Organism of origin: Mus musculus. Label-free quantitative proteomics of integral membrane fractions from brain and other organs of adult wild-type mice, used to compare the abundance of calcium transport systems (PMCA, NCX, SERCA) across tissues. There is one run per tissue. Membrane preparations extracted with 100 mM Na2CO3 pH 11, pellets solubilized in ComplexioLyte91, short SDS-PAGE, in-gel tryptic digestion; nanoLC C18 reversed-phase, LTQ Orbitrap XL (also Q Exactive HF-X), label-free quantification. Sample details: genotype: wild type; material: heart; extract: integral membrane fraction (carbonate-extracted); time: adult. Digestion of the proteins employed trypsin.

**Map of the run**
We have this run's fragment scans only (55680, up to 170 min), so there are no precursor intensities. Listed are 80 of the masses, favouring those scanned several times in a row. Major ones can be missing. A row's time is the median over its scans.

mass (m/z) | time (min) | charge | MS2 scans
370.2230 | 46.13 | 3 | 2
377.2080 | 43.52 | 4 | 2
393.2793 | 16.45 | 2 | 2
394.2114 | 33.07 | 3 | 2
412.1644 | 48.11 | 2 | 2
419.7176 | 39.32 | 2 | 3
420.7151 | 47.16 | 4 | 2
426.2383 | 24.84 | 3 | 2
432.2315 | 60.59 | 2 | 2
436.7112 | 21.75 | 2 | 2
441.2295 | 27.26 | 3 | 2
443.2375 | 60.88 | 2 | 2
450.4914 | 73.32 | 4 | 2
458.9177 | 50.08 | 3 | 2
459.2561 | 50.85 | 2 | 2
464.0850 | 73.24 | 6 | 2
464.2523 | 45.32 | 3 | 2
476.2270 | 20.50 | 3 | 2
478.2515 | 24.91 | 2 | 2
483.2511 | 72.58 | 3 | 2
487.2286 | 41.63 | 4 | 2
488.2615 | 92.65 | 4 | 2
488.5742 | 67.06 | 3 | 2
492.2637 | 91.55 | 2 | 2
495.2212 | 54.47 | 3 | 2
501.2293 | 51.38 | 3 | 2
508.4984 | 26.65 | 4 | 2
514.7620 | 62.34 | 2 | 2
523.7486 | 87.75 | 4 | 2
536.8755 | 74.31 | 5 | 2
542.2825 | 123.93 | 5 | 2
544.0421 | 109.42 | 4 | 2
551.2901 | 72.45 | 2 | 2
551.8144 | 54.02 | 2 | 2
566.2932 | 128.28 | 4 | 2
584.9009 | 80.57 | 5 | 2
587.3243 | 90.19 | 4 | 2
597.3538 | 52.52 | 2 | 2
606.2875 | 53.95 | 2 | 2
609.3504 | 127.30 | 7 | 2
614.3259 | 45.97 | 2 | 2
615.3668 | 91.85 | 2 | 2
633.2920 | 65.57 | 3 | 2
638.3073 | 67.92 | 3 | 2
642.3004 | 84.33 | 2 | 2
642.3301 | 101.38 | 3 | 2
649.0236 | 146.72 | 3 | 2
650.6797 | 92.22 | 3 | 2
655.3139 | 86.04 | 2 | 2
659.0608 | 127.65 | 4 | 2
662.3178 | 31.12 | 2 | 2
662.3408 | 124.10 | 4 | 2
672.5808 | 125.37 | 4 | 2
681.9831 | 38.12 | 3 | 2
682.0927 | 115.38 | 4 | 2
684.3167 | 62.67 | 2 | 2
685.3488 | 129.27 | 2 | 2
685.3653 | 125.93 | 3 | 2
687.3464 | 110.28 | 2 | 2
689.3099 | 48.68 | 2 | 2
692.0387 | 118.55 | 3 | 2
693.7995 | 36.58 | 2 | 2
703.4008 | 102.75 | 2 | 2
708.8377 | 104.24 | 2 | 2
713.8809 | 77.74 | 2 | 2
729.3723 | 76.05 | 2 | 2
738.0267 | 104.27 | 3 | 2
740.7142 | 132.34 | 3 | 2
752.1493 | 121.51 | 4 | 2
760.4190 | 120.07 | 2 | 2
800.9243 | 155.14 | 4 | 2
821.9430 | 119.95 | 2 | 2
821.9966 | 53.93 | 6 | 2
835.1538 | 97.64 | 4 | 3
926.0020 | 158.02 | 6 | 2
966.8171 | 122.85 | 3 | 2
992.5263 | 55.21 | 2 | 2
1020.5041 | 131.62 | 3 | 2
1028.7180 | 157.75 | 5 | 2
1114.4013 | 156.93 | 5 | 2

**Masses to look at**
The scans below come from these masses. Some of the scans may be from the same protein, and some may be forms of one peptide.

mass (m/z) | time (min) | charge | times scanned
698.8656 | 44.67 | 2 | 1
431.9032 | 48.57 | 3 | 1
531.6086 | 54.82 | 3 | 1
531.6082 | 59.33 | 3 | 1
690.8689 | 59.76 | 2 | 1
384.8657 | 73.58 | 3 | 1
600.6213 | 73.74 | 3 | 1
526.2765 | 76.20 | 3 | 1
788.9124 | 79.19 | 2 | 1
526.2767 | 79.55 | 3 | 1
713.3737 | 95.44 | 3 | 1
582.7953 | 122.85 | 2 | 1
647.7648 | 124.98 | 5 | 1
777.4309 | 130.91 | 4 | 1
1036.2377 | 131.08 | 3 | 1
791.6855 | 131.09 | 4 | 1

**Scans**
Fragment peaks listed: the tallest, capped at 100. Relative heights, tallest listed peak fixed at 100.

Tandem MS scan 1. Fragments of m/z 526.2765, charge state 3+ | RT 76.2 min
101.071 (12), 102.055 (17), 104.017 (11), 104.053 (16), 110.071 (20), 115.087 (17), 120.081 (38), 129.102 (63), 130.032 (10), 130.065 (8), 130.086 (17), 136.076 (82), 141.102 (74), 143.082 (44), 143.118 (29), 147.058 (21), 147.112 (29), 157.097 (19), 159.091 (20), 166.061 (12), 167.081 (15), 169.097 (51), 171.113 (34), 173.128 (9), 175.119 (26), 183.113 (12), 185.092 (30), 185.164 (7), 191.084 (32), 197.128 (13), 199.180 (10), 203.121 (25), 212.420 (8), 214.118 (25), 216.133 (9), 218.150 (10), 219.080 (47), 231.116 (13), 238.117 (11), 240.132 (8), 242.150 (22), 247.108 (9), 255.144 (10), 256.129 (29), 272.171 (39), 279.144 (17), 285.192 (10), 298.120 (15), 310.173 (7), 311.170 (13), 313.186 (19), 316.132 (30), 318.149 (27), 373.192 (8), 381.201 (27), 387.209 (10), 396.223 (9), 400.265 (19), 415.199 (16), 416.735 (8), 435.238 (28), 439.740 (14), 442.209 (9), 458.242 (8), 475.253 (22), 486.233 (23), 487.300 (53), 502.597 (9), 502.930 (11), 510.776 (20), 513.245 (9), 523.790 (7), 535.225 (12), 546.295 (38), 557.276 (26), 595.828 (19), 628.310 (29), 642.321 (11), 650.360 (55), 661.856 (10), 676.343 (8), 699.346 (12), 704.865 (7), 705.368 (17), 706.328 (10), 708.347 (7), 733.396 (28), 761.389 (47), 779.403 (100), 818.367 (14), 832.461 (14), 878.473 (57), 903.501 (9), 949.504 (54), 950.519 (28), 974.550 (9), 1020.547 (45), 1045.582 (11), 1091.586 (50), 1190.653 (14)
Ions assigned:
y1	175.119
y2	272.171
y3	400.265
y4	487.300
y5	650.360
y6	779.403
y7	878.473
y7++	439.740
y8	949.504
y8++	475.253
y9	1020.547
y9++	510.776
y10	1091.586
y10++	546.295
y11	1190.653
y11++	595.828
y13++	704.865
y14+++	502.597
b2	169.097
b3	256.129
b5	486.233
b6	557.276
b7	628.310
b8	699.346
y2-NH3	255.144
y6-H2O	761.389
y6-H2O++	381.201
b3-H2O	238.117
a2	141.102
a5	458.242
internal-AA-CO	115.087
internal-AA	143.082
internal-VA-CO	143.118
internal-PS-CO	157.097
internal-PS-H2O	167.081
internal-VA	171.113
internal-PS	185.092
internal-SM-CO	191.084
internal-MV-CO	203.121
internal-AAA	214.118
internal-SK	216.133
internal-SM	219.080
internal-MV	231.116
internal-VAA	242.150
internal-PSM-H2O	298.120
internal-SKP	313.186
internal-PSM	316.132
internal-SMV	318.149
internal-MVAA	373.192
internal-PSMV	415.199
imm. M	104.053
imm. Y	136.076
y14+++ iso1	502.930
Putative peptide: APSMVAAAVT[+27.9949]YSKPR (90%)
Protein: ATP synthase F(0) complex subunit g, mitochondrial (Atp5mg, Q9CPQ8)

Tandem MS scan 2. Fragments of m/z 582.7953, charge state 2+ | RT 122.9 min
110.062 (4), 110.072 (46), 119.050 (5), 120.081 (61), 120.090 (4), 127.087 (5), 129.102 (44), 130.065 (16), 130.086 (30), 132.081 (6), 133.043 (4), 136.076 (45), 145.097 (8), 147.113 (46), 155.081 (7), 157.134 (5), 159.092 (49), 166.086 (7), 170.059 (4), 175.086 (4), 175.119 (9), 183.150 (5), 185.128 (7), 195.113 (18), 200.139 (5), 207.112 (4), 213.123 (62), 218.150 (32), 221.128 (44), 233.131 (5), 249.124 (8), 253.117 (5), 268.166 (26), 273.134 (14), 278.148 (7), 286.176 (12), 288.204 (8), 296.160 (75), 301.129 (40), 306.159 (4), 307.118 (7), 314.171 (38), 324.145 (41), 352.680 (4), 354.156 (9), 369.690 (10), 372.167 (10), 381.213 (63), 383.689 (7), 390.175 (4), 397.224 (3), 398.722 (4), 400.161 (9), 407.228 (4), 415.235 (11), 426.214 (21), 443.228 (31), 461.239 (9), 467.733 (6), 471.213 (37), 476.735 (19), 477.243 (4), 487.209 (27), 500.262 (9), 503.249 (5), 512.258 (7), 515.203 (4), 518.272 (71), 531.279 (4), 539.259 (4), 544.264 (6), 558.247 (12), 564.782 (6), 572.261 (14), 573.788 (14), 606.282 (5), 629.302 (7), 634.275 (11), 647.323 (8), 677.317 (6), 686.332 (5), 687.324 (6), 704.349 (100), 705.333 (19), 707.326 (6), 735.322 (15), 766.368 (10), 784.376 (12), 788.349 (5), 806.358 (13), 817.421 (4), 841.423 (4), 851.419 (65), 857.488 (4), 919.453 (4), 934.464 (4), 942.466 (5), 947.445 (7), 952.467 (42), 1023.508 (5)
Ions assigned:
y1	147.113
y2	218.150
y3	381.213
y4	518.272
y5	704.349
y5++	352.680
y6	851.419
y6++	426.214
y7	952.467
y7++	476.735
y8	1023.508
y8++	512.258
b2	213.123
b3	314.171
b4	461.239
b5	647.323
b6	784.376
b7	947.445
y1-H2O	129.102
y1-NH3	130.086
y2-H2O	200.139
y4-H2O	500.262
y5-NH3	687.324
y7-H2O	934.464
y7-H2O++	467.733
y8-H2O++	503.249
b2-H2O	195.113
b3-H2O	296.160
b4-H2O	443.228
b5-H2O	629.302
b6-H2O	766.368
b6-H2O++	383.689
a2	185.128
a3	286.176
prec-H2O++	573.788
internal-TF-CO	221.128
internal-TF	249.124
internal-HY-CO	273.134
internal-HY	301.129
internal-WH	324.145
internal-HYA	372.167
internal-FWH	471.213
internal-WHY	487.209
internal-WHYA	558.247
internal-TFWH	572.261
internal-FWHY	634.275
imm. H	110.072
imm. F	120.081
imm. Y	136.076
imm. W	159.092
Putative peptide: [+27.9949]-LATFWHYAK (90%)
Protein: ATP synthase F(0) complex subunit g, mitochondrial (Atp5mg, Q9CPQ8)

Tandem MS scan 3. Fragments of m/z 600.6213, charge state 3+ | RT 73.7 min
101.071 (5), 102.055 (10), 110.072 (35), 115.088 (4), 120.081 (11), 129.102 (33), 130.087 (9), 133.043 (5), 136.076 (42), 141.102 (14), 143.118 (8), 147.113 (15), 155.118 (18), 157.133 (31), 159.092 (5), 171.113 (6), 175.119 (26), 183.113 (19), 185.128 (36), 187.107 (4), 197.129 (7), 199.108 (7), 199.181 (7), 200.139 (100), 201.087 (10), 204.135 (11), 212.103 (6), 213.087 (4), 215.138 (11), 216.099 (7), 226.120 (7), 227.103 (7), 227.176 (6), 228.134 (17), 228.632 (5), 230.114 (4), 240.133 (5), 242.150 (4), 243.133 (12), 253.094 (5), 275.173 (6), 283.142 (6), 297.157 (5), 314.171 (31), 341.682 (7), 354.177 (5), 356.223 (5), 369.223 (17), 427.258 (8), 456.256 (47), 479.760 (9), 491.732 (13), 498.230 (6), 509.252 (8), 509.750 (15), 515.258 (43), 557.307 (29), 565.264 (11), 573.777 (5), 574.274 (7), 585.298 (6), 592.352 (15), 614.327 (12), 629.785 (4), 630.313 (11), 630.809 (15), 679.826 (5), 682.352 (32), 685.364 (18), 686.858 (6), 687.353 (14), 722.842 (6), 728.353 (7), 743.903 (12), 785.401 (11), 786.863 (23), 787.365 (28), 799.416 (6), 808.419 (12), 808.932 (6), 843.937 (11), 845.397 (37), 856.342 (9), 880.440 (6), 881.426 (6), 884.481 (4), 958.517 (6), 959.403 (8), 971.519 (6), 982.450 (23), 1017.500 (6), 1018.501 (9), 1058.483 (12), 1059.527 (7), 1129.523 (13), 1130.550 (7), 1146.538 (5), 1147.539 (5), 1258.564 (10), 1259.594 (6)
Ions assigned:
y1	175.119
y4	515.258
y5	614.327
y6	685.364
y7	845.397
y8	982.450
y8++	491.732
y9	1129.523
y9++	565.264
y10	1258.564
y10++	629.785
y12++	722.842
y14++	786.863
b2	228.134
y4-NH3	498.230
a2	200.139
internal-GAS	216.099
internal-IGA	242.150
imm. E	102.055
imm. H	110.072
imm. F	120.081
imm. C(cam)	133.043
y14++ iso1	787.365
Putative peptide: NIGASVEFHC[+57.0215]AVPNER (99%)
Protein: Basement membrane-specific heparan sulfate proteoglycan core protein (Hspg2, Q05793)

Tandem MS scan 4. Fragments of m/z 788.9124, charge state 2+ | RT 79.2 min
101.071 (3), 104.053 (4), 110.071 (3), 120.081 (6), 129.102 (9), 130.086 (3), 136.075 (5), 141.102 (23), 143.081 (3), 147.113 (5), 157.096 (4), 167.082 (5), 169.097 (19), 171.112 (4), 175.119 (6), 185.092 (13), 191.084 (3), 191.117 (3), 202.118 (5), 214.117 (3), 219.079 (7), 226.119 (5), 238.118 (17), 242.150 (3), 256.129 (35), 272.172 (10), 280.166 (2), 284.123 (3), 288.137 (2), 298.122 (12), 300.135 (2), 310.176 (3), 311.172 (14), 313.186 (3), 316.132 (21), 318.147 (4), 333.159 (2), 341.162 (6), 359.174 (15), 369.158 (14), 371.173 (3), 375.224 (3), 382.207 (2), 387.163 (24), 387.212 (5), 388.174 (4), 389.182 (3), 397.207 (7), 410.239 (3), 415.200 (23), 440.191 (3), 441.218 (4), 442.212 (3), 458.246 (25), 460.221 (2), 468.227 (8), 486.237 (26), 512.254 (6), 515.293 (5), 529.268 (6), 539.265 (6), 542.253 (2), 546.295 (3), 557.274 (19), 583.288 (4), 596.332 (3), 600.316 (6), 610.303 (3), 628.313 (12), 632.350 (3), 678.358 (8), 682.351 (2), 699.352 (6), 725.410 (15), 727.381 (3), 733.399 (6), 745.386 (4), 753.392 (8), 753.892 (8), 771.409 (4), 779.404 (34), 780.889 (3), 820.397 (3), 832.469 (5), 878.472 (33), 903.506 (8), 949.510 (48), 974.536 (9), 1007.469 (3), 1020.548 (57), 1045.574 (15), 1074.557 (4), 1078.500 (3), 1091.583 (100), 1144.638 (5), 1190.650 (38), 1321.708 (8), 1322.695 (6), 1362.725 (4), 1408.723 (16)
The same neutral mass as scan 1, at another charge, but 3 min later. A modification may sit on another residue here, which would move the fragments between the two sites. The peaks in common include scan 1's y2, y6, y7, y8, y9, y10, y10++ and y11.
Ions assigned:
y1	175.119
y2	272.172
y4	515.293
y5	678.358
y6	779.404
y7	878.472
y8	949.510
y9	1020.548
y10	1091.583
y10++	546.295
y11	1190.650
y13	1408.723
y14++	753.392
b2	169.097
b3	256.129
b5	486.237
b6	557.274
b7	628.313
b8	699.352
y10-NH3	1074.557
b3-H2O	238.118
b4-H2O	369.158
b5-H2O	468.227
b6-H2O	539.265
b7-H2O	610.303
a2	141.102
a5	458.246
a7	600.316
internal-AA	143.081
internal-PS-CO	157.096
internal-PS-H2O	167.082
internal-VA	171.112
internal-PS	185.092
internal-SM-CO	191.084
internal-AAA	214.117
internal-SM	219.079
internal-VAA	242.150
internal-PSM-H2O	298.122
internal-SMV-H2O	300.135
internal-VAAA	313.186
internal-PSM	316.132
internal-SMV	318.147
internal-SMVA	389.182
internal-PSMV	415.200
imm. M	104.053
imm. Y	136.075
y14++ iso1	753.892
Putative peptide: APSMVAAAVTYSK[+27.9949]PR (60%); or APSMVAAAVTYS[+27.9949]KPR (30%)
The doubt is over which residue is modified.
Protein: ATP synthase F(0) complex subunit g, mitochondrial (Atp5mg, Q9CPQ8)

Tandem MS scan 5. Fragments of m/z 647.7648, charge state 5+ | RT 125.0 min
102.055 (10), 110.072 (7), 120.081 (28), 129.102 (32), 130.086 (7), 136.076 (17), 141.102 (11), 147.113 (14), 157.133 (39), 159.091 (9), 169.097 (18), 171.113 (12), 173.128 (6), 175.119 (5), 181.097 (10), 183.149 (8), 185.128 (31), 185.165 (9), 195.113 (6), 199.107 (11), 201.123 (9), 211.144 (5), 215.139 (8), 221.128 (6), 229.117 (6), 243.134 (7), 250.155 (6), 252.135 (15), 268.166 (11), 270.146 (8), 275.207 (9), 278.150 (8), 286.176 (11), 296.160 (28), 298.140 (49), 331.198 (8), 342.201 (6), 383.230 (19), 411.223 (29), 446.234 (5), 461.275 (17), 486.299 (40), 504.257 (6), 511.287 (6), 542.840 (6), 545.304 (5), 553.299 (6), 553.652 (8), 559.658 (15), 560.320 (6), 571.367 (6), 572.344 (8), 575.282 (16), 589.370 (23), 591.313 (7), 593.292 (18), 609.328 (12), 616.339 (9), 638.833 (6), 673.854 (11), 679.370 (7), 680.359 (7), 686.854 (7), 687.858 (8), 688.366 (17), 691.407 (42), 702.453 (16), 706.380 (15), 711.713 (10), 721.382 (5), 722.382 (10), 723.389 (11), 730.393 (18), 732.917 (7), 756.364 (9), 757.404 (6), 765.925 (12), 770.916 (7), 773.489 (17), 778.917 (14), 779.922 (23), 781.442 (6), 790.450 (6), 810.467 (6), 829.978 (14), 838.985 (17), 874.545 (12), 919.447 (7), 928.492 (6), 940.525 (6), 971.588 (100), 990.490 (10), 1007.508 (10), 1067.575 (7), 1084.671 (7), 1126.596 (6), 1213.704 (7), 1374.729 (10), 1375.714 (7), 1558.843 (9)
Ions assigned:
y1	147.113
y2	275.207
y5	589.370
y6	702.453
y7	773.489
y8	874.545
y9	971.588
y9++	486.299
y10	1084.671
y10++	542.840
y11	1213.704
y13++	691.407
y13+++	461.275
y15++	790.450
y16++	838.985
y16+++	559.658
b2	185.128
b3	286.176
b7	919.447
b8	990.490
b10++	609.328
b11++	673.854
b12++	730.393
b13	1558.843
b13++	779.922
y1-H2O	129.102
y1-NH3	130.086
y5-NH3	572.344
y14-H2O++	732.917
y16-H2O++	829.978
b3-H2O	268.166
b12-H2O++	721.382
b13-H2O++	770.916
a2	157.133
internal-PA-CO	141.102
internal-PA	169.097
internal-PT-CO	171.113
internal-PT-H2O	181.097
internal-IP-CO	183.149
internal-PP	195.113
internal-PT	199.107
internal-VE-CO	201.123
internal-IP	211.144
internal-EL-CO	215.139
internal-VE	229.117
internal-EL	243.134
internal-TPA-H2O	252.135
internal-TPA	270.146
internal-PPT-H2O	278.150
internal-PPT	296.160
internal-PAE	298.140
internal-VEL	342.201
internal-IPTA	383.230
internal-PAEI	411.223
internal-PTAIQ	511.287
internal-PPTPAE	593.292
imm. E	102.055
imm. H	110.072
imm. F	120.081
imm. Y	136.076
imm. W	159.091
Putative peptide: LATFWHYAKVELVPPTPAEIPTAIQSVKK (99%)
Protein: ATP synthase F(0) complex subunit g, mitochondrial (Atp5mg, Q9CPQ8)

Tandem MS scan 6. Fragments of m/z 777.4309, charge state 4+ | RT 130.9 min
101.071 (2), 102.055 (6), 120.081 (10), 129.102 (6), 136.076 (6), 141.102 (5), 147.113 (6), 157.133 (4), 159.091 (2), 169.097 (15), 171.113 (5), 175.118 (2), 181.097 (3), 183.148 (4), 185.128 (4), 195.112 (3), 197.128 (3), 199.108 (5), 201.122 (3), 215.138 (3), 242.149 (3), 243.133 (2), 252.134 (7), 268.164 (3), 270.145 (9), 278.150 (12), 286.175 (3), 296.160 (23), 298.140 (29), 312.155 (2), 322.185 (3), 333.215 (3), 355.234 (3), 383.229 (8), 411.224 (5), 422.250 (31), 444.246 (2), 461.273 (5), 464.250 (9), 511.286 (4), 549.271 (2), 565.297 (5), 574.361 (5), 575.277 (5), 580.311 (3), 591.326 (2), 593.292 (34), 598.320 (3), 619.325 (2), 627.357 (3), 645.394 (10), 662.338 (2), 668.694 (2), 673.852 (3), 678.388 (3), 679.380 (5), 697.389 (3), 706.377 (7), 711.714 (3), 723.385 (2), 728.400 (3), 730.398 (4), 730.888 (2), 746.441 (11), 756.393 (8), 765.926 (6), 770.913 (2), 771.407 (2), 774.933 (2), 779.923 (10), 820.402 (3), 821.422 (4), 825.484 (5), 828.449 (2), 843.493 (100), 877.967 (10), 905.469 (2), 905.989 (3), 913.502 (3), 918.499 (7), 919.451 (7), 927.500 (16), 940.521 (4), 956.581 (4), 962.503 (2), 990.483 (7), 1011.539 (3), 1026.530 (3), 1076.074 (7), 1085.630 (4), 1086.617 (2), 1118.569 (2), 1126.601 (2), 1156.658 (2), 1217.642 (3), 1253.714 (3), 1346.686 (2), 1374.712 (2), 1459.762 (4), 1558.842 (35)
Against scan 5, this peptide measures about 128.09 Da lighter. Shared peaks include scan 5's b3, b7, b8, b11++, b12++, b13, b13++ and y1. Shifted by that mass: scan 5's y5 to 461.273 (y4 here), y6 to 574.361 (y5 here), y7 to 645.394 (y6 here), y8 to 746.441 (y7 here), y9 to 843.493 (y8 here).
Ions assigned:
y1	147.113
y3	333.215
y4	461.273
y5	574.361
y6	645.394
y7	746.441
y8	843.493
y8++	422.250
y9	956.581
y10	1085.630
y11	1156.658
y12	1253.714
y12++	627.357
y15++	774.933
b2	185.128
b3	286.175
b5	619.325
b6	756.393
b7	919.451
b8	990.483
b9	1118.569
b10	1217.642
b11	1346.686
b11++	673.852
b12	1459.762
b12++	730.398
b13	1558.842
b13++	779.923
b14++	828.449
b16++	927.500
b18++	1011.539
b19++	1076.074
y1-H2O	129.102
y4-NH3	444.246
y8-H2O	825.484
y15-H2O++	765.926
b3-H2O	268.164
b13-H2O++	770.913
b13-NH3++	771.407
b16-H2O++	918.499
a2	157.133
a5	591.326
internal-PA-CO	141.102
internal-PA	169.097
internal-PT-CO	171.113
internal-PT-H2O	181.097
internal-PP	195.112
internal-VP	197.128
internal-PT	199.108
internal-EL-CO	215.138
internal-IQ	242.149
internal-EL	243.133
internal-TPA-H2O	252.134
internal-TPA	270.145
internal-PPT-H2O	278.150
internal-PPT	296.160
internal-PAE	298.140
internal-IPTA	383.229
internal-PAEI	411.224
internal-PPTPA	464.250
internal-PTAIQ	511.286
internal-PPTPAE	593.292
internal-PTAIQS	598.320
imm. Q	101.071
imm. E	102.055
imm. F	120.081
imm. Y	136.076
imm. W	159.091
Putative peptide: LATFWHYAKVELVPPTPAEIPTAIQSVK (99%)
Protein: ATP synthase F(0) complex subunit g, mitochondrial (Atp5mg, Q9CPQ8)

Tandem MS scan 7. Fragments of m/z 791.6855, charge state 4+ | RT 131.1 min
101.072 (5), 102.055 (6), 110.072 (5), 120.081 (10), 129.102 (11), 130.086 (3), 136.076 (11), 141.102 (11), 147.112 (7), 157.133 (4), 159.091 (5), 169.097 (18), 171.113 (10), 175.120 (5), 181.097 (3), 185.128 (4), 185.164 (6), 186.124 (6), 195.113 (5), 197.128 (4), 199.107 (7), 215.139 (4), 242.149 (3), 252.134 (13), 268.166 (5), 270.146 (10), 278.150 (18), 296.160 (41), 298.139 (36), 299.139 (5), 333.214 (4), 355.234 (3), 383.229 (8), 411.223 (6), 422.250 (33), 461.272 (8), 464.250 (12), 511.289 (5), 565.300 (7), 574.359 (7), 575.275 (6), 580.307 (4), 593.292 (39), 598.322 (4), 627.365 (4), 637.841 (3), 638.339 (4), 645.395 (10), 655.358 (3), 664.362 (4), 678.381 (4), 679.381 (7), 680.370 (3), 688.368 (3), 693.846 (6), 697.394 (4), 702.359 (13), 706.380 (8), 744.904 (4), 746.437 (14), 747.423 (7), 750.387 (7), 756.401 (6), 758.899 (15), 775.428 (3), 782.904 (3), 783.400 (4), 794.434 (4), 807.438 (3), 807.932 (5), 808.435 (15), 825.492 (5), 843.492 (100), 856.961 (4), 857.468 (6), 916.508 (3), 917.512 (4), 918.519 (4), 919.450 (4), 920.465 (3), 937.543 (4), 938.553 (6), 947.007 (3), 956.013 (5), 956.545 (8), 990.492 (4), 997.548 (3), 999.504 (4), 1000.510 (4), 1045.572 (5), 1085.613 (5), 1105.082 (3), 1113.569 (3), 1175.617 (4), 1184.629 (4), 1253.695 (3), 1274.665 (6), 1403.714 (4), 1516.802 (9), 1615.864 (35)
Compared with scan 6, this peptide measures about 57.02 Da heavier. Shared peaks include scan 6's y5, y6, y7, y8, y8++, y10, y12 and y12++. Shifted by that mass, divided by the ion's charge: that scan's b10 to 1274.665, b11 to 1403.714, b11++ to 702.359, b12 to 1516.802, b12++ to 758.899.
Ions assigned:
y1	147.112
y3	333.214
y4	461.272
y5	574.359
y6	645.395
y7	746.437
y8	843.492
y8++	422.250
y10	1085.613
y12	1253.695
y12++	627.365
b2	185.128
b7	919.450
b8	990.492
b9	1175.617
b10	1274.665
b10++	637.841
b11	1403.714
b11++	702.359
b12	1516.802
b12++	758.899
b13	1615.864
b13++	808.435
b14++	856.961
b16++	956.013
y1-H2O	129.102
y1-NH3	130.086
y8-H2O	825.492
y9-H2O	938.553
b3-H2O	268.166
b11-NH3++	693.846
b12-NH3++	750.387
b16-H2O++	947.007
a2	157.133
internal-PA-CO	141.102
internal-PA	169.097
internal-PT-CO	171.113
internal-PT-H2O	181.097
internal-PP	195.113
internal-VP	197.128
internal-PT	199.107
internal-IQ	242.149
internal-TPA-H2O	252.134
internal-TPA	270.146
internal-PPT-H2O	278.150
internal-PPT	296.160
internal-PAE	298.139
internal-IPTA	383.229
internal-PAEI	411.223
internal-PPTPA	464.250
internal-PTAIQ	511.289
internal-PPTPAE	593.292
internal-PTAIQS	598.322
imm. Q	101.072
imm. E	102.055
imm. H	110.072
imm. F	120.081
imm. Y	136.076
imm. W	159.091
b10++ iso1	638.339
b14++ iso1	857.468
Putative peptide: LATFWHYAK[+57.0215]VELVPPTPAEIPTAIQSVK (85%); or none of these (15%)
Protein: ATP synthase F(0) complex subunit g, mitochondrial (Atp5mg, Q9CPQ8)

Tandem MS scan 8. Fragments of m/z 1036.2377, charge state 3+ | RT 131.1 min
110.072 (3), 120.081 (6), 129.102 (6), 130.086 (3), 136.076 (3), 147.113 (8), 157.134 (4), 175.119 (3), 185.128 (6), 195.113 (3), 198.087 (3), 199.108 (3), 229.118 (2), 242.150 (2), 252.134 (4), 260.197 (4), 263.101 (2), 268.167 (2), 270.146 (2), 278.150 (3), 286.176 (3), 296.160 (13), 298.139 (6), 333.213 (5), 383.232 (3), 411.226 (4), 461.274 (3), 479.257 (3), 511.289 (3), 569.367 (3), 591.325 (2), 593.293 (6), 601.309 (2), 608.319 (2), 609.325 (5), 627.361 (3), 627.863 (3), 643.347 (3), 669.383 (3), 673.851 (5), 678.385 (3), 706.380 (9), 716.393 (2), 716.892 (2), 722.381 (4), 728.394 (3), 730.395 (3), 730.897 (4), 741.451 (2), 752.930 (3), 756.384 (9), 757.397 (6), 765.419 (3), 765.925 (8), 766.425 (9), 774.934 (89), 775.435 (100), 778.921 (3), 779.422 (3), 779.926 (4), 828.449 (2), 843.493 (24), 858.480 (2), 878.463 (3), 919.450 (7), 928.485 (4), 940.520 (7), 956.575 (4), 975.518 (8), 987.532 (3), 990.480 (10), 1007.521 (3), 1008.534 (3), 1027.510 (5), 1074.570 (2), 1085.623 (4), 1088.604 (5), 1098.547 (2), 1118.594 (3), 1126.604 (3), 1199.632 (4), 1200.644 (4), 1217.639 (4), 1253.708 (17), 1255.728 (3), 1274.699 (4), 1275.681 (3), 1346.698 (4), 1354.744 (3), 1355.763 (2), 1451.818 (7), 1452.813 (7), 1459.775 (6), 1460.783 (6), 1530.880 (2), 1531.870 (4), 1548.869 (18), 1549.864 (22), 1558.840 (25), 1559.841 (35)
The same neutral mass as scan 6, in a different charge state and at about the same time. Shared peaks include that scan's y3, y4, y8, y9, y10, y12, y12++ and y15++.
Ions assigned:
y1	147.113
y3	333.213
y4	461.274
y8	843.493
y9	956.575
y10	1085.623
y12	1253.708
y12++	627.361
y13	1354.744
y14	1451.818
y15	1548.869
y15++	774.934
b2	185.128
b3	286.176
b6	756.384
b7	919.450
b8	990.480
b9	1118.594
b10	1217.639
b10++	609.325
b11	1346.698
b11++	673.851
b12	1459.775
b12++	730.395
b13	1558.840
b13++	779.926
b14++	828.449
y1-H2O	129.102
y1-NH3	130.086
y15-H2O	1530.880
y15-H2O++	765.925
y15-NH3++	766.425
y26-H2O++	1452.813
b3-H2O	268.167
b5-H2O	601.309
b10-H2O	1199.632
a2	157.134
a6	728.394
internal-PP	195.113
internal-PT	199.108
internal-VE	229.118
internal-IQ	242.150
internal-TPA-H2O	252.134
internal-TPA	270.146
internal-PPT-H2O	278.150
internal-PPT	296.160
internal-PAE	298.139
internal-IPTA	383.232
internal-PAEI	411.226
internal-PTAIQ	511.289
internal-PPTPAE	593.293
imm. H	110.072
imm. F	120.081
imm. Y	136.076
y12++ iso1	627.863
b12++ iso1	730.897
y15++ iso1	775.435
b10-H2O iso1	1200.644
b12 iso1	1460.783
y15 iso1	1549.864
b13 iso1	1559.841
Putative peptide: LATFWHYAKVELVPPTPAEIPTAIQSVK (99%)
Protein: ATP synthase F(0) complex subunit g, mitochondrial (Atp5mg, Q9CPQ8)

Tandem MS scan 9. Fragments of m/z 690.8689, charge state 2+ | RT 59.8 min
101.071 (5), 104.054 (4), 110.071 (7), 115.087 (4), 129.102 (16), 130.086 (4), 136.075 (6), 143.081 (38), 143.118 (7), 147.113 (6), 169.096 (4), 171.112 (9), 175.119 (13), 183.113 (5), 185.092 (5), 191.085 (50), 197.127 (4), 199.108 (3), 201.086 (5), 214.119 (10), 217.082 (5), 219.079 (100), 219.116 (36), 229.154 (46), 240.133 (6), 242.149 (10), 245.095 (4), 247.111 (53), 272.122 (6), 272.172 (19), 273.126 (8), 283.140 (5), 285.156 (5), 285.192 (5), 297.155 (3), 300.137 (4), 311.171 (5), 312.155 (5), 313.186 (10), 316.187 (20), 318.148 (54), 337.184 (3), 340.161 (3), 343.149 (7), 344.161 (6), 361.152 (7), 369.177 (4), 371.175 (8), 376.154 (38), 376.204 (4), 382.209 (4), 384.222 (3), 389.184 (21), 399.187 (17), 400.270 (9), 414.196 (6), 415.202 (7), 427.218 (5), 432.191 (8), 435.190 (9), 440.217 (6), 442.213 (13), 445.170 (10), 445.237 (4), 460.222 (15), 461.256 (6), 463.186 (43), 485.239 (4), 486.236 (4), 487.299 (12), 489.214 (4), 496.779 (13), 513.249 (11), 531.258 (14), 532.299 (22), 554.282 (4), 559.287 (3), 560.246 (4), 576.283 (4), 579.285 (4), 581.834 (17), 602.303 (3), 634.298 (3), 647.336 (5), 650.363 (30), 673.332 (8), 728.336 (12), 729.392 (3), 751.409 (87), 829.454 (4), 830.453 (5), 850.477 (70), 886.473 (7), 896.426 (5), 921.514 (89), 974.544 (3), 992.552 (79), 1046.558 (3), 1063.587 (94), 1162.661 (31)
Compared with scan 1, this peptide measures about 196.08 Da lighter. Shared peaks include that scan's y1, y2, y3, y4 and y5.
Ions assigned:
y1	175.119
y2	272.172
y3	400.270
y4	487.299
y5	650.363
y6	751.409
y6++	376.204
y7	850.477
y8	921.514
y8++	461.256
y9	992.552
y9++	496.779
y10	1063.587
y10++	532.299
y11	1162.661
y11++	581.834
b2	219.079
b3	318.148
b4	389.184
b5	460.222
b6	531.258
y9-H2O	974.544
y10-NH3	1046.558
b3-H2O	300.137
b4-H2O	371.175
b5-H2O	442.213
b6-H2O	513.249
a2	191.085
internal-AA-CO	115.087
internal-AA	143.081
internal-VA-CO	143.118
internal-VA	171.112
internal-AAA	214.119
internal-VAA	242.149
internal-SKP	313.186
imm. M	104.054
imm. Y	136.075
Putative peptide: SMVAAAVTYSKPR (99%)
Protein: ATP synthase F(0) complex subunit g, mitochondrial (Atp5mg, Q9CPQ8)

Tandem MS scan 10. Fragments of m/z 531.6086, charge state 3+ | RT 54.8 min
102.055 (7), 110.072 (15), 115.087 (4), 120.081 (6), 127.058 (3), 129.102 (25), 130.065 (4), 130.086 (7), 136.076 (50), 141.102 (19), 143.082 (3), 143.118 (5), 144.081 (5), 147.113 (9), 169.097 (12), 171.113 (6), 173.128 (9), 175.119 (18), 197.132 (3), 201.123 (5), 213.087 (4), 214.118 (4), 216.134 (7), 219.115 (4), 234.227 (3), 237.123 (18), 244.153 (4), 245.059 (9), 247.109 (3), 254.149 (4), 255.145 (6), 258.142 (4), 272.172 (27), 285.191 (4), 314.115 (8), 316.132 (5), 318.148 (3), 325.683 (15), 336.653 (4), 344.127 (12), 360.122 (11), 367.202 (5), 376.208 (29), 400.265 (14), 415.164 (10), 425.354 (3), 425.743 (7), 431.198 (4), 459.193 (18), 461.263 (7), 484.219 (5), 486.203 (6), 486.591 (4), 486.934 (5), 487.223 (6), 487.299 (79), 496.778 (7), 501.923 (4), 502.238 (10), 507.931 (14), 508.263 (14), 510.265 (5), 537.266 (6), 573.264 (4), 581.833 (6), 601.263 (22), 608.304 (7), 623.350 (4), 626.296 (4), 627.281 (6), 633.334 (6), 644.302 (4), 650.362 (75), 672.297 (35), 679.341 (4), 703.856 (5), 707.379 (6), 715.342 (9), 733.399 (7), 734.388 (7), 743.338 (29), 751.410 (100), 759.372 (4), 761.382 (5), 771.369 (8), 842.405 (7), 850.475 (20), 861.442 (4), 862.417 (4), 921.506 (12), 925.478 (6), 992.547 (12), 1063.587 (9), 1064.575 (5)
Ions assigned:
y1	175.119
y2	272.172
y3	400.265
y4	487.299
y4++	244.153
y5	650.362
y5++	325.683
y6	751.410
y6++	376.208
y7	850.475
y7++	425.743
y8	921.506
y8++	461.263
y9	992.547
y9++	496.778
y10	1063.587
y11++	581.833
b6	601.263
b7	672.297
b8	743.338
b9	842.405
y2-NH3	255.145
y5-NH3	633.334
y6-H2O	733.399
y6-NH3	734.388
y6-H2O++	367.202
b6-CH4SO	537.266
b7-CH4SO	608.304
b8-CH4SO	679.341
a2	169.097
a7	644.302
a8	715.342
internal-AA-CO	115.087
internal-AA	143.082
internal-VA-CO	143.118
internal-VA	171.113
internal-VT-CO	173.128
internal-VT	201.123
internal-AAA	214.118
internal-SK	216.134
internal-M[+15.9949]V-CO	219.115
internal-M[+15.9949]V	247.109
internal-M[+15.9949]VA	318.148
internal-PSM[+15.9949]V	431.198
imm. Y	136.076
Putative peptide: [+27.9949]-APSM[+15.9949]VAAAVTYSKPR (45%); or APS[+27.9949]M[+15.9949]VAAAVTYSKPR (40%)
The doubt is over which residue is modified.
Protein: ATP synthase F(0) complex subunit g, mitochondrial (Atp5mg, Q9CPQ8)

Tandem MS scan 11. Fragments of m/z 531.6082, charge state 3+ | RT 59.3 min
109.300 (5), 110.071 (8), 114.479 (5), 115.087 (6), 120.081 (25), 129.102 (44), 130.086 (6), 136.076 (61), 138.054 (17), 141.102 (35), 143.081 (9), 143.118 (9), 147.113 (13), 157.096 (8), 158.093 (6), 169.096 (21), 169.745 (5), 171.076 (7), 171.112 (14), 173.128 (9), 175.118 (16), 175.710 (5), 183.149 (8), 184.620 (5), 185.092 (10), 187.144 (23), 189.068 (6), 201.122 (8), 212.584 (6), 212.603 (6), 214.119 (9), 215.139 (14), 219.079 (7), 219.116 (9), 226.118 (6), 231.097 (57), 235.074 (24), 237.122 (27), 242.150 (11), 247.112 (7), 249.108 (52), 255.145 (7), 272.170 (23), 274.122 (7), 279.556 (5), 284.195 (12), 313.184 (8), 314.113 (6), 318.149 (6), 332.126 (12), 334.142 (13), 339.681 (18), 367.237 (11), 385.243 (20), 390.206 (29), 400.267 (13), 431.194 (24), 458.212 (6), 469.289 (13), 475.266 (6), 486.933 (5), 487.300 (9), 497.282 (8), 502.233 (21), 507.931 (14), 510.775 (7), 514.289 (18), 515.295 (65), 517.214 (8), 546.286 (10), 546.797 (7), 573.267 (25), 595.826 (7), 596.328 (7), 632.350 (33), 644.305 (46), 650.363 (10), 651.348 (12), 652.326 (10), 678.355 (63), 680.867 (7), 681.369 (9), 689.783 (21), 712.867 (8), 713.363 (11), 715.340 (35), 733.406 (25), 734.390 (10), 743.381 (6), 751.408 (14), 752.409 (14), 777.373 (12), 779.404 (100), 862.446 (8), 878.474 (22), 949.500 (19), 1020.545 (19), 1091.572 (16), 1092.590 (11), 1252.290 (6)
Relative to scan 1, this peptide measures about 16.00 Da heavier. Shared peaks include scan 1's y6, y7, y8, y9, y9++, y10, y10++ and y11++. Shifted by that mass, divided by the ion's charge: scan 1's b5 to 502.233, b6 to 573.267, b7 to 644.305, b8 to 715.340, y13++ to 712.867.
Ions assigned:
y1	175.118
y2	272.170
y3	400.267
y4	515.295
y5	678.355
y5++	339.681
y6	779.404
y6++	390.206
y7	878.474
y8	949.500
y8++	475.266
y9	1020.545
y9++	510.775
y10	1091.572
y10++	546.286
y11++	595.826
y13++	712.867
y14+++	507.931
b2	169.096
b5	502.233
b6	573.267
b7	644.305
b8	715.340
y1-NH3	158.093
y2-NH3	255.145
y4-H2O	497.282
y13-CH4SO++	680.867
b8-CH4SO	651.348
b13-H2O++	652.326
a2	141.102
internal-AA-CO	115.087
internal-AA	143.081
internal-VA-CO	143.118
internal-PS-CO	157.096
internal-VA	171.112
internal-VT-CO	173.128
internal-PS	185.092
internal-VT	201.122
internal-AAA	214.119
internal-M[+15.9949]V-CO	219.116
internal-SM[+15.9949]	235.074
internal-VAA	242.150
internal-M[+15.9949]V	247.112
internal-VAAA	313.184
internal-PSM[+15.9949]-H2O	314.113
internal-M[+15.9949]VA	318.149
internal-PSM[+15.9949]	332.126
internal-SM[+15.9949]V	334.142
internal-PSM[+15.9949]V	431.194
imm. Y	136.076
y11++ iso1	596.328
y13-CH4SO++ iso1	681.369
y13++ iso1	713.363
Putative peptide: APSM[+15.9949]VAAAVTYS[+27.9949]KPR (90%)
Protein: ATP synthase F(0) complex subunit g, mitochondrial (Atp5mg, Q9CPQ8)

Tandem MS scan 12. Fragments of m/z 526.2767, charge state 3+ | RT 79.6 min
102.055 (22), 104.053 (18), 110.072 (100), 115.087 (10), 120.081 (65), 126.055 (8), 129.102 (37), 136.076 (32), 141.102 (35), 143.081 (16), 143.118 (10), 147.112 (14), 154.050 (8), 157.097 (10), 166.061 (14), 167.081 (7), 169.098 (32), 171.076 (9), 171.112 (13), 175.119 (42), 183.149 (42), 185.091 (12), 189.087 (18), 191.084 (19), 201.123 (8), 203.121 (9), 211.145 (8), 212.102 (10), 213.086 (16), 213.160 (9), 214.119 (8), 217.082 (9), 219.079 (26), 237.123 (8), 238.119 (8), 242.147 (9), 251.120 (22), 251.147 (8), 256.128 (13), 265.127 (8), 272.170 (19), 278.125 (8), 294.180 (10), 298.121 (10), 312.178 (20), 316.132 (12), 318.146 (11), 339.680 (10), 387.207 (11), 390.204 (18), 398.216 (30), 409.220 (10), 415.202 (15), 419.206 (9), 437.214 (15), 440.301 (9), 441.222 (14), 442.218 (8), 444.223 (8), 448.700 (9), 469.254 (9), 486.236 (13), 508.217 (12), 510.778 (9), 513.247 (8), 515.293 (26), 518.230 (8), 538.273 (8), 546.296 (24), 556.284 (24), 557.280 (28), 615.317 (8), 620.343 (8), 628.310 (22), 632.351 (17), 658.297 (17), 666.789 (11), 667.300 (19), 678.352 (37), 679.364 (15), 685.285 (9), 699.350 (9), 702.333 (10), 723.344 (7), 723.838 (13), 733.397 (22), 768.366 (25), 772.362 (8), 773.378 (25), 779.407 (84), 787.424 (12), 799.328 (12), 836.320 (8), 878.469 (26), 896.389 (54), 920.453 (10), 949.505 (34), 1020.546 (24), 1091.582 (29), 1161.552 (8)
Same precursor as scan 1, but 3 min later. A modification may sit on another residue here, which would move the fragments between the two sites. Recurring here: scan 1's y2, y6, y7, y8, y9, y9++, y10 and y10++.
Ions assigned:
y1	175.119
y2	272.170
y4	515.293
y5	678.352
y5++	339.680
y6	779.407
y6++	390.204
y7	878.469
y8	949.505
y9	1020.546
y9++	510.778
y10	1091.582
y10++	546.296
b2	169.098
b3	256.128
b5	486.236
b6	557.280
b7	628.310
b8	699.350
b3-H2O	238.119
a2	141.102
internal-AAA	214.119
internal-VAA	242.147
internal-PSM-H2O	298.121
internal-PSM	316.132
internal-SMV	318.146
internal-PSMV	415.202
imm. M	104.053
imm. Y	136.076
Putative peptide: APSMVAAAVTYS[+27.9949]KPR (85%); or APSMVAAAVTYSK[+27.9949]PR (5%)
The doubt is over which residue is modified.
Protein: ATP synthase F(0) complex subunit g, mitochondrial (Atp5mg, Q9CPQ8)

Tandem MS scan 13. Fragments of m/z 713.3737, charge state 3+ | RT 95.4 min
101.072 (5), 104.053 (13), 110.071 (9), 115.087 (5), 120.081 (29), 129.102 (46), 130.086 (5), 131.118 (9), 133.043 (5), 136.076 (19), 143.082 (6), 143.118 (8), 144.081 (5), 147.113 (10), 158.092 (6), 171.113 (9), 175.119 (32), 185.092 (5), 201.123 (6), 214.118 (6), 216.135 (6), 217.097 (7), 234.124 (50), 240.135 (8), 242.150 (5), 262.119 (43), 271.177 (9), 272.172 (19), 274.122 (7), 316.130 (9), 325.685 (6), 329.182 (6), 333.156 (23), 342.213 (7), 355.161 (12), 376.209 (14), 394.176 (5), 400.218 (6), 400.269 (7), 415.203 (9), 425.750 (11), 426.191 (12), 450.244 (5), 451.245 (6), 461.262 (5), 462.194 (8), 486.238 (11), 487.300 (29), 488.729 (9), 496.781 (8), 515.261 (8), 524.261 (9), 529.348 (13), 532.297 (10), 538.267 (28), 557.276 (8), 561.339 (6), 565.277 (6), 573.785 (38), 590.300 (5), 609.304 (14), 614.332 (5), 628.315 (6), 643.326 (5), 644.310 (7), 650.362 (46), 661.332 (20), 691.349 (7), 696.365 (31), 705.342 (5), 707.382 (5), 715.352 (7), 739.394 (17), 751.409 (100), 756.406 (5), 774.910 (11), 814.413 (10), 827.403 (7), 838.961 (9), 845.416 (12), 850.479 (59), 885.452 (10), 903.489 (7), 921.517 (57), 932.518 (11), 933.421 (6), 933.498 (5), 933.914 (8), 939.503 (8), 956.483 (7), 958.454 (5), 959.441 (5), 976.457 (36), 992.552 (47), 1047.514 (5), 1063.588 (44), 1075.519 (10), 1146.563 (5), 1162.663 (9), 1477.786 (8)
Relative to scan 9, this peptide measures about 757.38 Da heavier. The peaks in common include that scan's y7, y8, y8++, y9, y9++, y10, y10++ and y11. Shifted by that mass: scan 9's b2 to 976.457 (b9 here), b3 to 1075.519 (b10 here), b4 to 1146.563 (b11 here).
Ions assigned:
y1	175.119
y2	272.172
y3	400.269
y4	487.300
y5	650.362
y5++	325.685
y6	751.409
y6++	376.209
y7	850.479
y8	921.517
y8++	461.262
y9	992.552
y9++	496.781
y10	1063.588
y10++	532.297
y11	1162.663
y14	1477.786
y14++	739.394
y15++	774.910
y16++	838.961
y17++	903.489
b2	262.119
b3	333.156
b4	462.194
b5	590.300
b6	661.332
b8	845.416
b9	976.457
b9++	488.729
b10	1075.519
b10++	538.267
b11	1146.563
b11++	573.785
b12++	609.304
y1-NH3	158.092
b3-NH3	316.130
b6-H2O	643.326
b6-NH3	644.310
b8-H2O	827.403
b9-H2O	958.454
b11-NH3++	565.277
a2	234.124
internal-AA-CO	115.087
internal-AA	143.082
internal-VA-CO	143.118
internal-VA	171.113
internal-PS	185.092
internal-VT	201.123
internal-AAA	214.118
internal-SK	216.135
internal-VAA	242.150
internal-AEK	329.182
internal-AEKA	400.218
internal-PSMV	415.203
internal-PSMVA	486.238
internal-PSMVAA	557.276
imm. M	104.053
imm. F	120.081
imm. Y	136.076
Putative peptide: NFAEKAPSMVAAAVTYSKPR (99%)
Protein: ATP synthase F(0) complex subunit g, mitochondrial (Atp5mg, Q9CPQ8)

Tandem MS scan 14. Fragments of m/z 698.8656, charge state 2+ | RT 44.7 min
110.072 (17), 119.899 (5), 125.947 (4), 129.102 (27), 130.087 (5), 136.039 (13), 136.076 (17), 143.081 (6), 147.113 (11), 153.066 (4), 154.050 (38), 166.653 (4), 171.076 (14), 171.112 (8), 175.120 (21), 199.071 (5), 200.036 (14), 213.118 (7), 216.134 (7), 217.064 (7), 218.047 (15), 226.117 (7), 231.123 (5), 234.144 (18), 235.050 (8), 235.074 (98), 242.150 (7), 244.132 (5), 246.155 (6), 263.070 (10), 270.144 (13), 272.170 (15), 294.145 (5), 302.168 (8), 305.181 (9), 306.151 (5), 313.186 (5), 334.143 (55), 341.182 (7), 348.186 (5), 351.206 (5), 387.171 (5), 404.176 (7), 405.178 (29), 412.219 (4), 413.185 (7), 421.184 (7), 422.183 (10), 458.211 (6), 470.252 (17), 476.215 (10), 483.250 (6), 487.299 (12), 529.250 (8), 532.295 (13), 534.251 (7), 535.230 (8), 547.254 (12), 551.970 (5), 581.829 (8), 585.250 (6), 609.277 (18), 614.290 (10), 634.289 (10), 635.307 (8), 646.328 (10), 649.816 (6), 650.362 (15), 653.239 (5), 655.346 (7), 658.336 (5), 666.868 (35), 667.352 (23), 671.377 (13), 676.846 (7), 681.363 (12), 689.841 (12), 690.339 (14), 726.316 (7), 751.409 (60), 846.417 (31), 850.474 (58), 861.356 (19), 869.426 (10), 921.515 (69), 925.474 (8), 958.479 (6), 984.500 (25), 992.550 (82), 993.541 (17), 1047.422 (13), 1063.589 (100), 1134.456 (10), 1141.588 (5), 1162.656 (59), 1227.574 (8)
Relative to scan 9, the neutral mass is about 15.99 Da heavier. Recurring here: scan 9's y6, y7, y8, y9, y10, y10++, y11 and y11++. Shifted by that mass: that scan's b2 to 235.074, b3 to 334.143, b4 to 405.178, b5 to 476.215, b6 to 547.254.
Ions assigned:
y1	175.120
y2	272.170
y4	487.299
y5	650.362
y6	751.409
y7	850.474
y8	921.515
y9	992.550
y10	1063.589
y10++	532.295
y11	1162.656
y11++	581.829
y12++	655.346
b2	235.074
b3	334.143
b4	405.178
b5	476.215
b6	547.254
b7	646.328
b2-CH4SO	171.076
b2-H2O	217.064
b3-CH4SO	270.144
b4-CH4SO	341.182
b4-H2O	387.171
b5-CH4SO	412.219
b5-H2O	458.211
b6-H2O	529.250
a3	306.151
prec-CH4SO++	666.868
internal-AA	143.081
internal-VA	171.112
internal-SK	216.134
internal-VAA	242.150
internal-SKP	313.186
imm. Y	136.076
Putative peptide: SM[+15.9949]VAAAVTYSKPR (99%)
Protein: ATP synthase F(0) complex subunit g, mitochondrial (Atp5mg, Q9CPQ8)

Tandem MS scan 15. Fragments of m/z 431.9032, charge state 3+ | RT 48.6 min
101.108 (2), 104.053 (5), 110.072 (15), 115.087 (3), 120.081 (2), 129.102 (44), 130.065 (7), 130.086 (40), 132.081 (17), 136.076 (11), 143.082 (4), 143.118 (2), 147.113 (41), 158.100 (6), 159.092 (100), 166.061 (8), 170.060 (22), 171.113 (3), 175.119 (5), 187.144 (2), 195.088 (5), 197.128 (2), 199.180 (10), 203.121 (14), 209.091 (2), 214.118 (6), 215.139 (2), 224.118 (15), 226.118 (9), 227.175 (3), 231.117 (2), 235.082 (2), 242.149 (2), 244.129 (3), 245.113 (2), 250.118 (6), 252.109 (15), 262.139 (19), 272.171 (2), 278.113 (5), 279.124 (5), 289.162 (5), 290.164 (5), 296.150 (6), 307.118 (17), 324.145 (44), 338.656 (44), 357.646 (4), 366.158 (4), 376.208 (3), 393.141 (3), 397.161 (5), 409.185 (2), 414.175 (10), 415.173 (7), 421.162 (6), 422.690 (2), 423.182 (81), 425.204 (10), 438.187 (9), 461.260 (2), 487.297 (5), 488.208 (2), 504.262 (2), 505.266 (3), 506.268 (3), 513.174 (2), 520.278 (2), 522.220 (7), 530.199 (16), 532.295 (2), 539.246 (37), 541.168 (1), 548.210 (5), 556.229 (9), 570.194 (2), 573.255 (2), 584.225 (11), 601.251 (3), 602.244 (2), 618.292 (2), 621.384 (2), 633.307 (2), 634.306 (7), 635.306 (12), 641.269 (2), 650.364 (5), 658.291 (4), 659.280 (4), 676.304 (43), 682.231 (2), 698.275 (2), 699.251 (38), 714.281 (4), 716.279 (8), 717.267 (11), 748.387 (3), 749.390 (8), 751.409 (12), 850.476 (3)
Against scan 9, the neutral mass is about 87.04 Da lighter. Shared peaks include that scan's y2, y4, y5, y6, y6++, y7, y8++ and y10++. Moved by the same mass: that scan's b3 to 231.117 (b2 here).
Ions assigned:
y1	175.119
y2	272.171
y4	487.297
y5	650.364
y6	751.409
y6++	376.208
y7	850.476
y8++	461.260
y10++	532.295
b2	231.117
a2	203.121
imm. K	101.108
imm. M	104.053
imm. Y	136.076
Putative peptide: MVAAAVTYSKPR (65%); or none of these (35%)
Protein: ATP synthase F(0) complex subunit g, mitochondrial (Atp5mg, Q9CPQ8), if the peptide is right

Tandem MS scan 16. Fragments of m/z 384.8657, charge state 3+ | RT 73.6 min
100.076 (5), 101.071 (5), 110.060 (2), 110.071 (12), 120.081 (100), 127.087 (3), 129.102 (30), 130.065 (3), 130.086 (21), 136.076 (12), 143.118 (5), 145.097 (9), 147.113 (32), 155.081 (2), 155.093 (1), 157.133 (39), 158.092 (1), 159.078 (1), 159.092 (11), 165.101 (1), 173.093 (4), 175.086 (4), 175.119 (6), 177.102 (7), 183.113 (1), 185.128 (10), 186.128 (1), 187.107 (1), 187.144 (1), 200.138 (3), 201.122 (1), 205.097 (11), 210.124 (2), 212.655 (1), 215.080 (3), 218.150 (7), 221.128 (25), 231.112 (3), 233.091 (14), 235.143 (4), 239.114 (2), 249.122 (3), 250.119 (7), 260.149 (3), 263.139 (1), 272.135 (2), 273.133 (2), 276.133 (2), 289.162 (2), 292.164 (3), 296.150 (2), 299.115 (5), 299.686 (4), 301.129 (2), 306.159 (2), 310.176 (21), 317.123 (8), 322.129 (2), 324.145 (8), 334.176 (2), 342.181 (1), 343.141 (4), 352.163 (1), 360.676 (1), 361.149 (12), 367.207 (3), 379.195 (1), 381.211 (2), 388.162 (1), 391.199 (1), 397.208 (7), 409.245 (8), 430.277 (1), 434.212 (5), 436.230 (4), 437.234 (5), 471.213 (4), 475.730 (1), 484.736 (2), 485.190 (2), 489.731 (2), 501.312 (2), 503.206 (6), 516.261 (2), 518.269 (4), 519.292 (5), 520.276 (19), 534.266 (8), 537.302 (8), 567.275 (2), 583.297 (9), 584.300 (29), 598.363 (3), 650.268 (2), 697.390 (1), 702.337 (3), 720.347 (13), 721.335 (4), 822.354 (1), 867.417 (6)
Ions assigned:
y1	147.113
y2	218.150
y3	381.211
y4	534.266
y5	720.347
y5++	360.676
y6	867.417
y6++	434.212
y7++	484.736
b2	185.128
y1-H2O	129.102
y1-NH3	130.086
y2-H2O	200.138
y2-NH3	201.122
y5-NH3++	352.163
y7-H2O++	475.730
a2	157.133
prec-NH3+++	379.195
internal-AT-CO	145.097
internal-AT-H2O	155.081
internal-AT	173.093
internal-TF-CO	221.128
internal-TF-H2O	231.112
internal-TF	249.122
internal-H[+15.9949]Y	317.123
internal-H[+15.9949]YA	388.162
internal-WH[+15.9949]Y	503.206
internal-FWH[+15.9949]Y	650.268
imm. H	110.071
imm. F	120.081
imm. Y	136.076
imm. W	159.092
Putative peptide: LATFWH[+15.9949]YAK (45%); or LATFW[+15.9949]HYAK (20%); or none of these (35%)
The doubt is over which residue is modified.
Protein: ATP synthase F(0) complex subunit g, mitochondrial (Atp5mg, Q9CPQ8), if the peptide is right

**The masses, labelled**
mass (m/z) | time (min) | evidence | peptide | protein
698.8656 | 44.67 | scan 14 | SM[+15.9949]VAAAVTYSKPR | Atp5mg
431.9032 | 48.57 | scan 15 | MVAAAVTYSKPR (uncertain) | Atp5mg, if the peptide is right
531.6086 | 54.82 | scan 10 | [+27.9949]-APSM[+15.9949]VAAAVTYSKPR (site uncertain) | Atp5mg
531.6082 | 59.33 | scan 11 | APSM[+15.9949]VAAAVTYS[+27.9949]KPR | Atp5mg
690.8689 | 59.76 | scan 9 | SMVAAAVTYSKPR | Atp5mg
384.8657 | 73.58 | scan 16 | LATFWH[+15.9949]YAK (only a guess) | Atp5mg, if the peptide is right
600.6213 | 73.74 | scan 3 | NIGASVEFHC[+57.0215]AVPNER | Hspg2
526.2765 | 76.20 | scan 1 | APSMVAAAVT[+27.9949]YSKPR | Atp5mg
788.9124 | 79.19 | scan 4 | APSMVAAAVTYSK[+27.9949]PR (site uncertain) | Atp5mg
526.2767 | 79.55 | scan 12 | APSMVAAAVTYS[+27.9949]KPR (site uncertain) | Atp5mg
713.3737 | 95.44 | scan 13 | NFAEKAPSMVAAAVTYSKPR | Atp5mg
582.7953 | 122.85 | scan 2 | [+27.9949]-LATFWHYAK | Atp5mg
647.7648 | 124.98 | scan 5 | LATFWHYAKVELVPPTPAEIPTAIQSVKK | Atp5mg
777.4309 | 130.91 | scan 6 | LATFWHYAKVELVPPTPAEIPTAIQSVK | Atp5mg
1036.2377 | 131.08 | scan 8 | LATFWHYAKVELVPPTPAEIPTAIQSVK | Atp5mg
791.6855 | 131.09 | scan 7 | LATFWHYAK[+57.0215]VELVPPTPAEIPTAIQSVK | Atp5mg

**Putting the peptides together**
- Scans 1, 2, 4, 5, 6, 7, 8, 9, 10, 11, 12, 13 and 14: 6 peptides of ATP synthase F(0) complex subunit g, mitochondrial (Atp5mg, Q9CPQ8). These scans cover residues 7-55 of its 103 residues. Scans 15 and 16 may belong here too.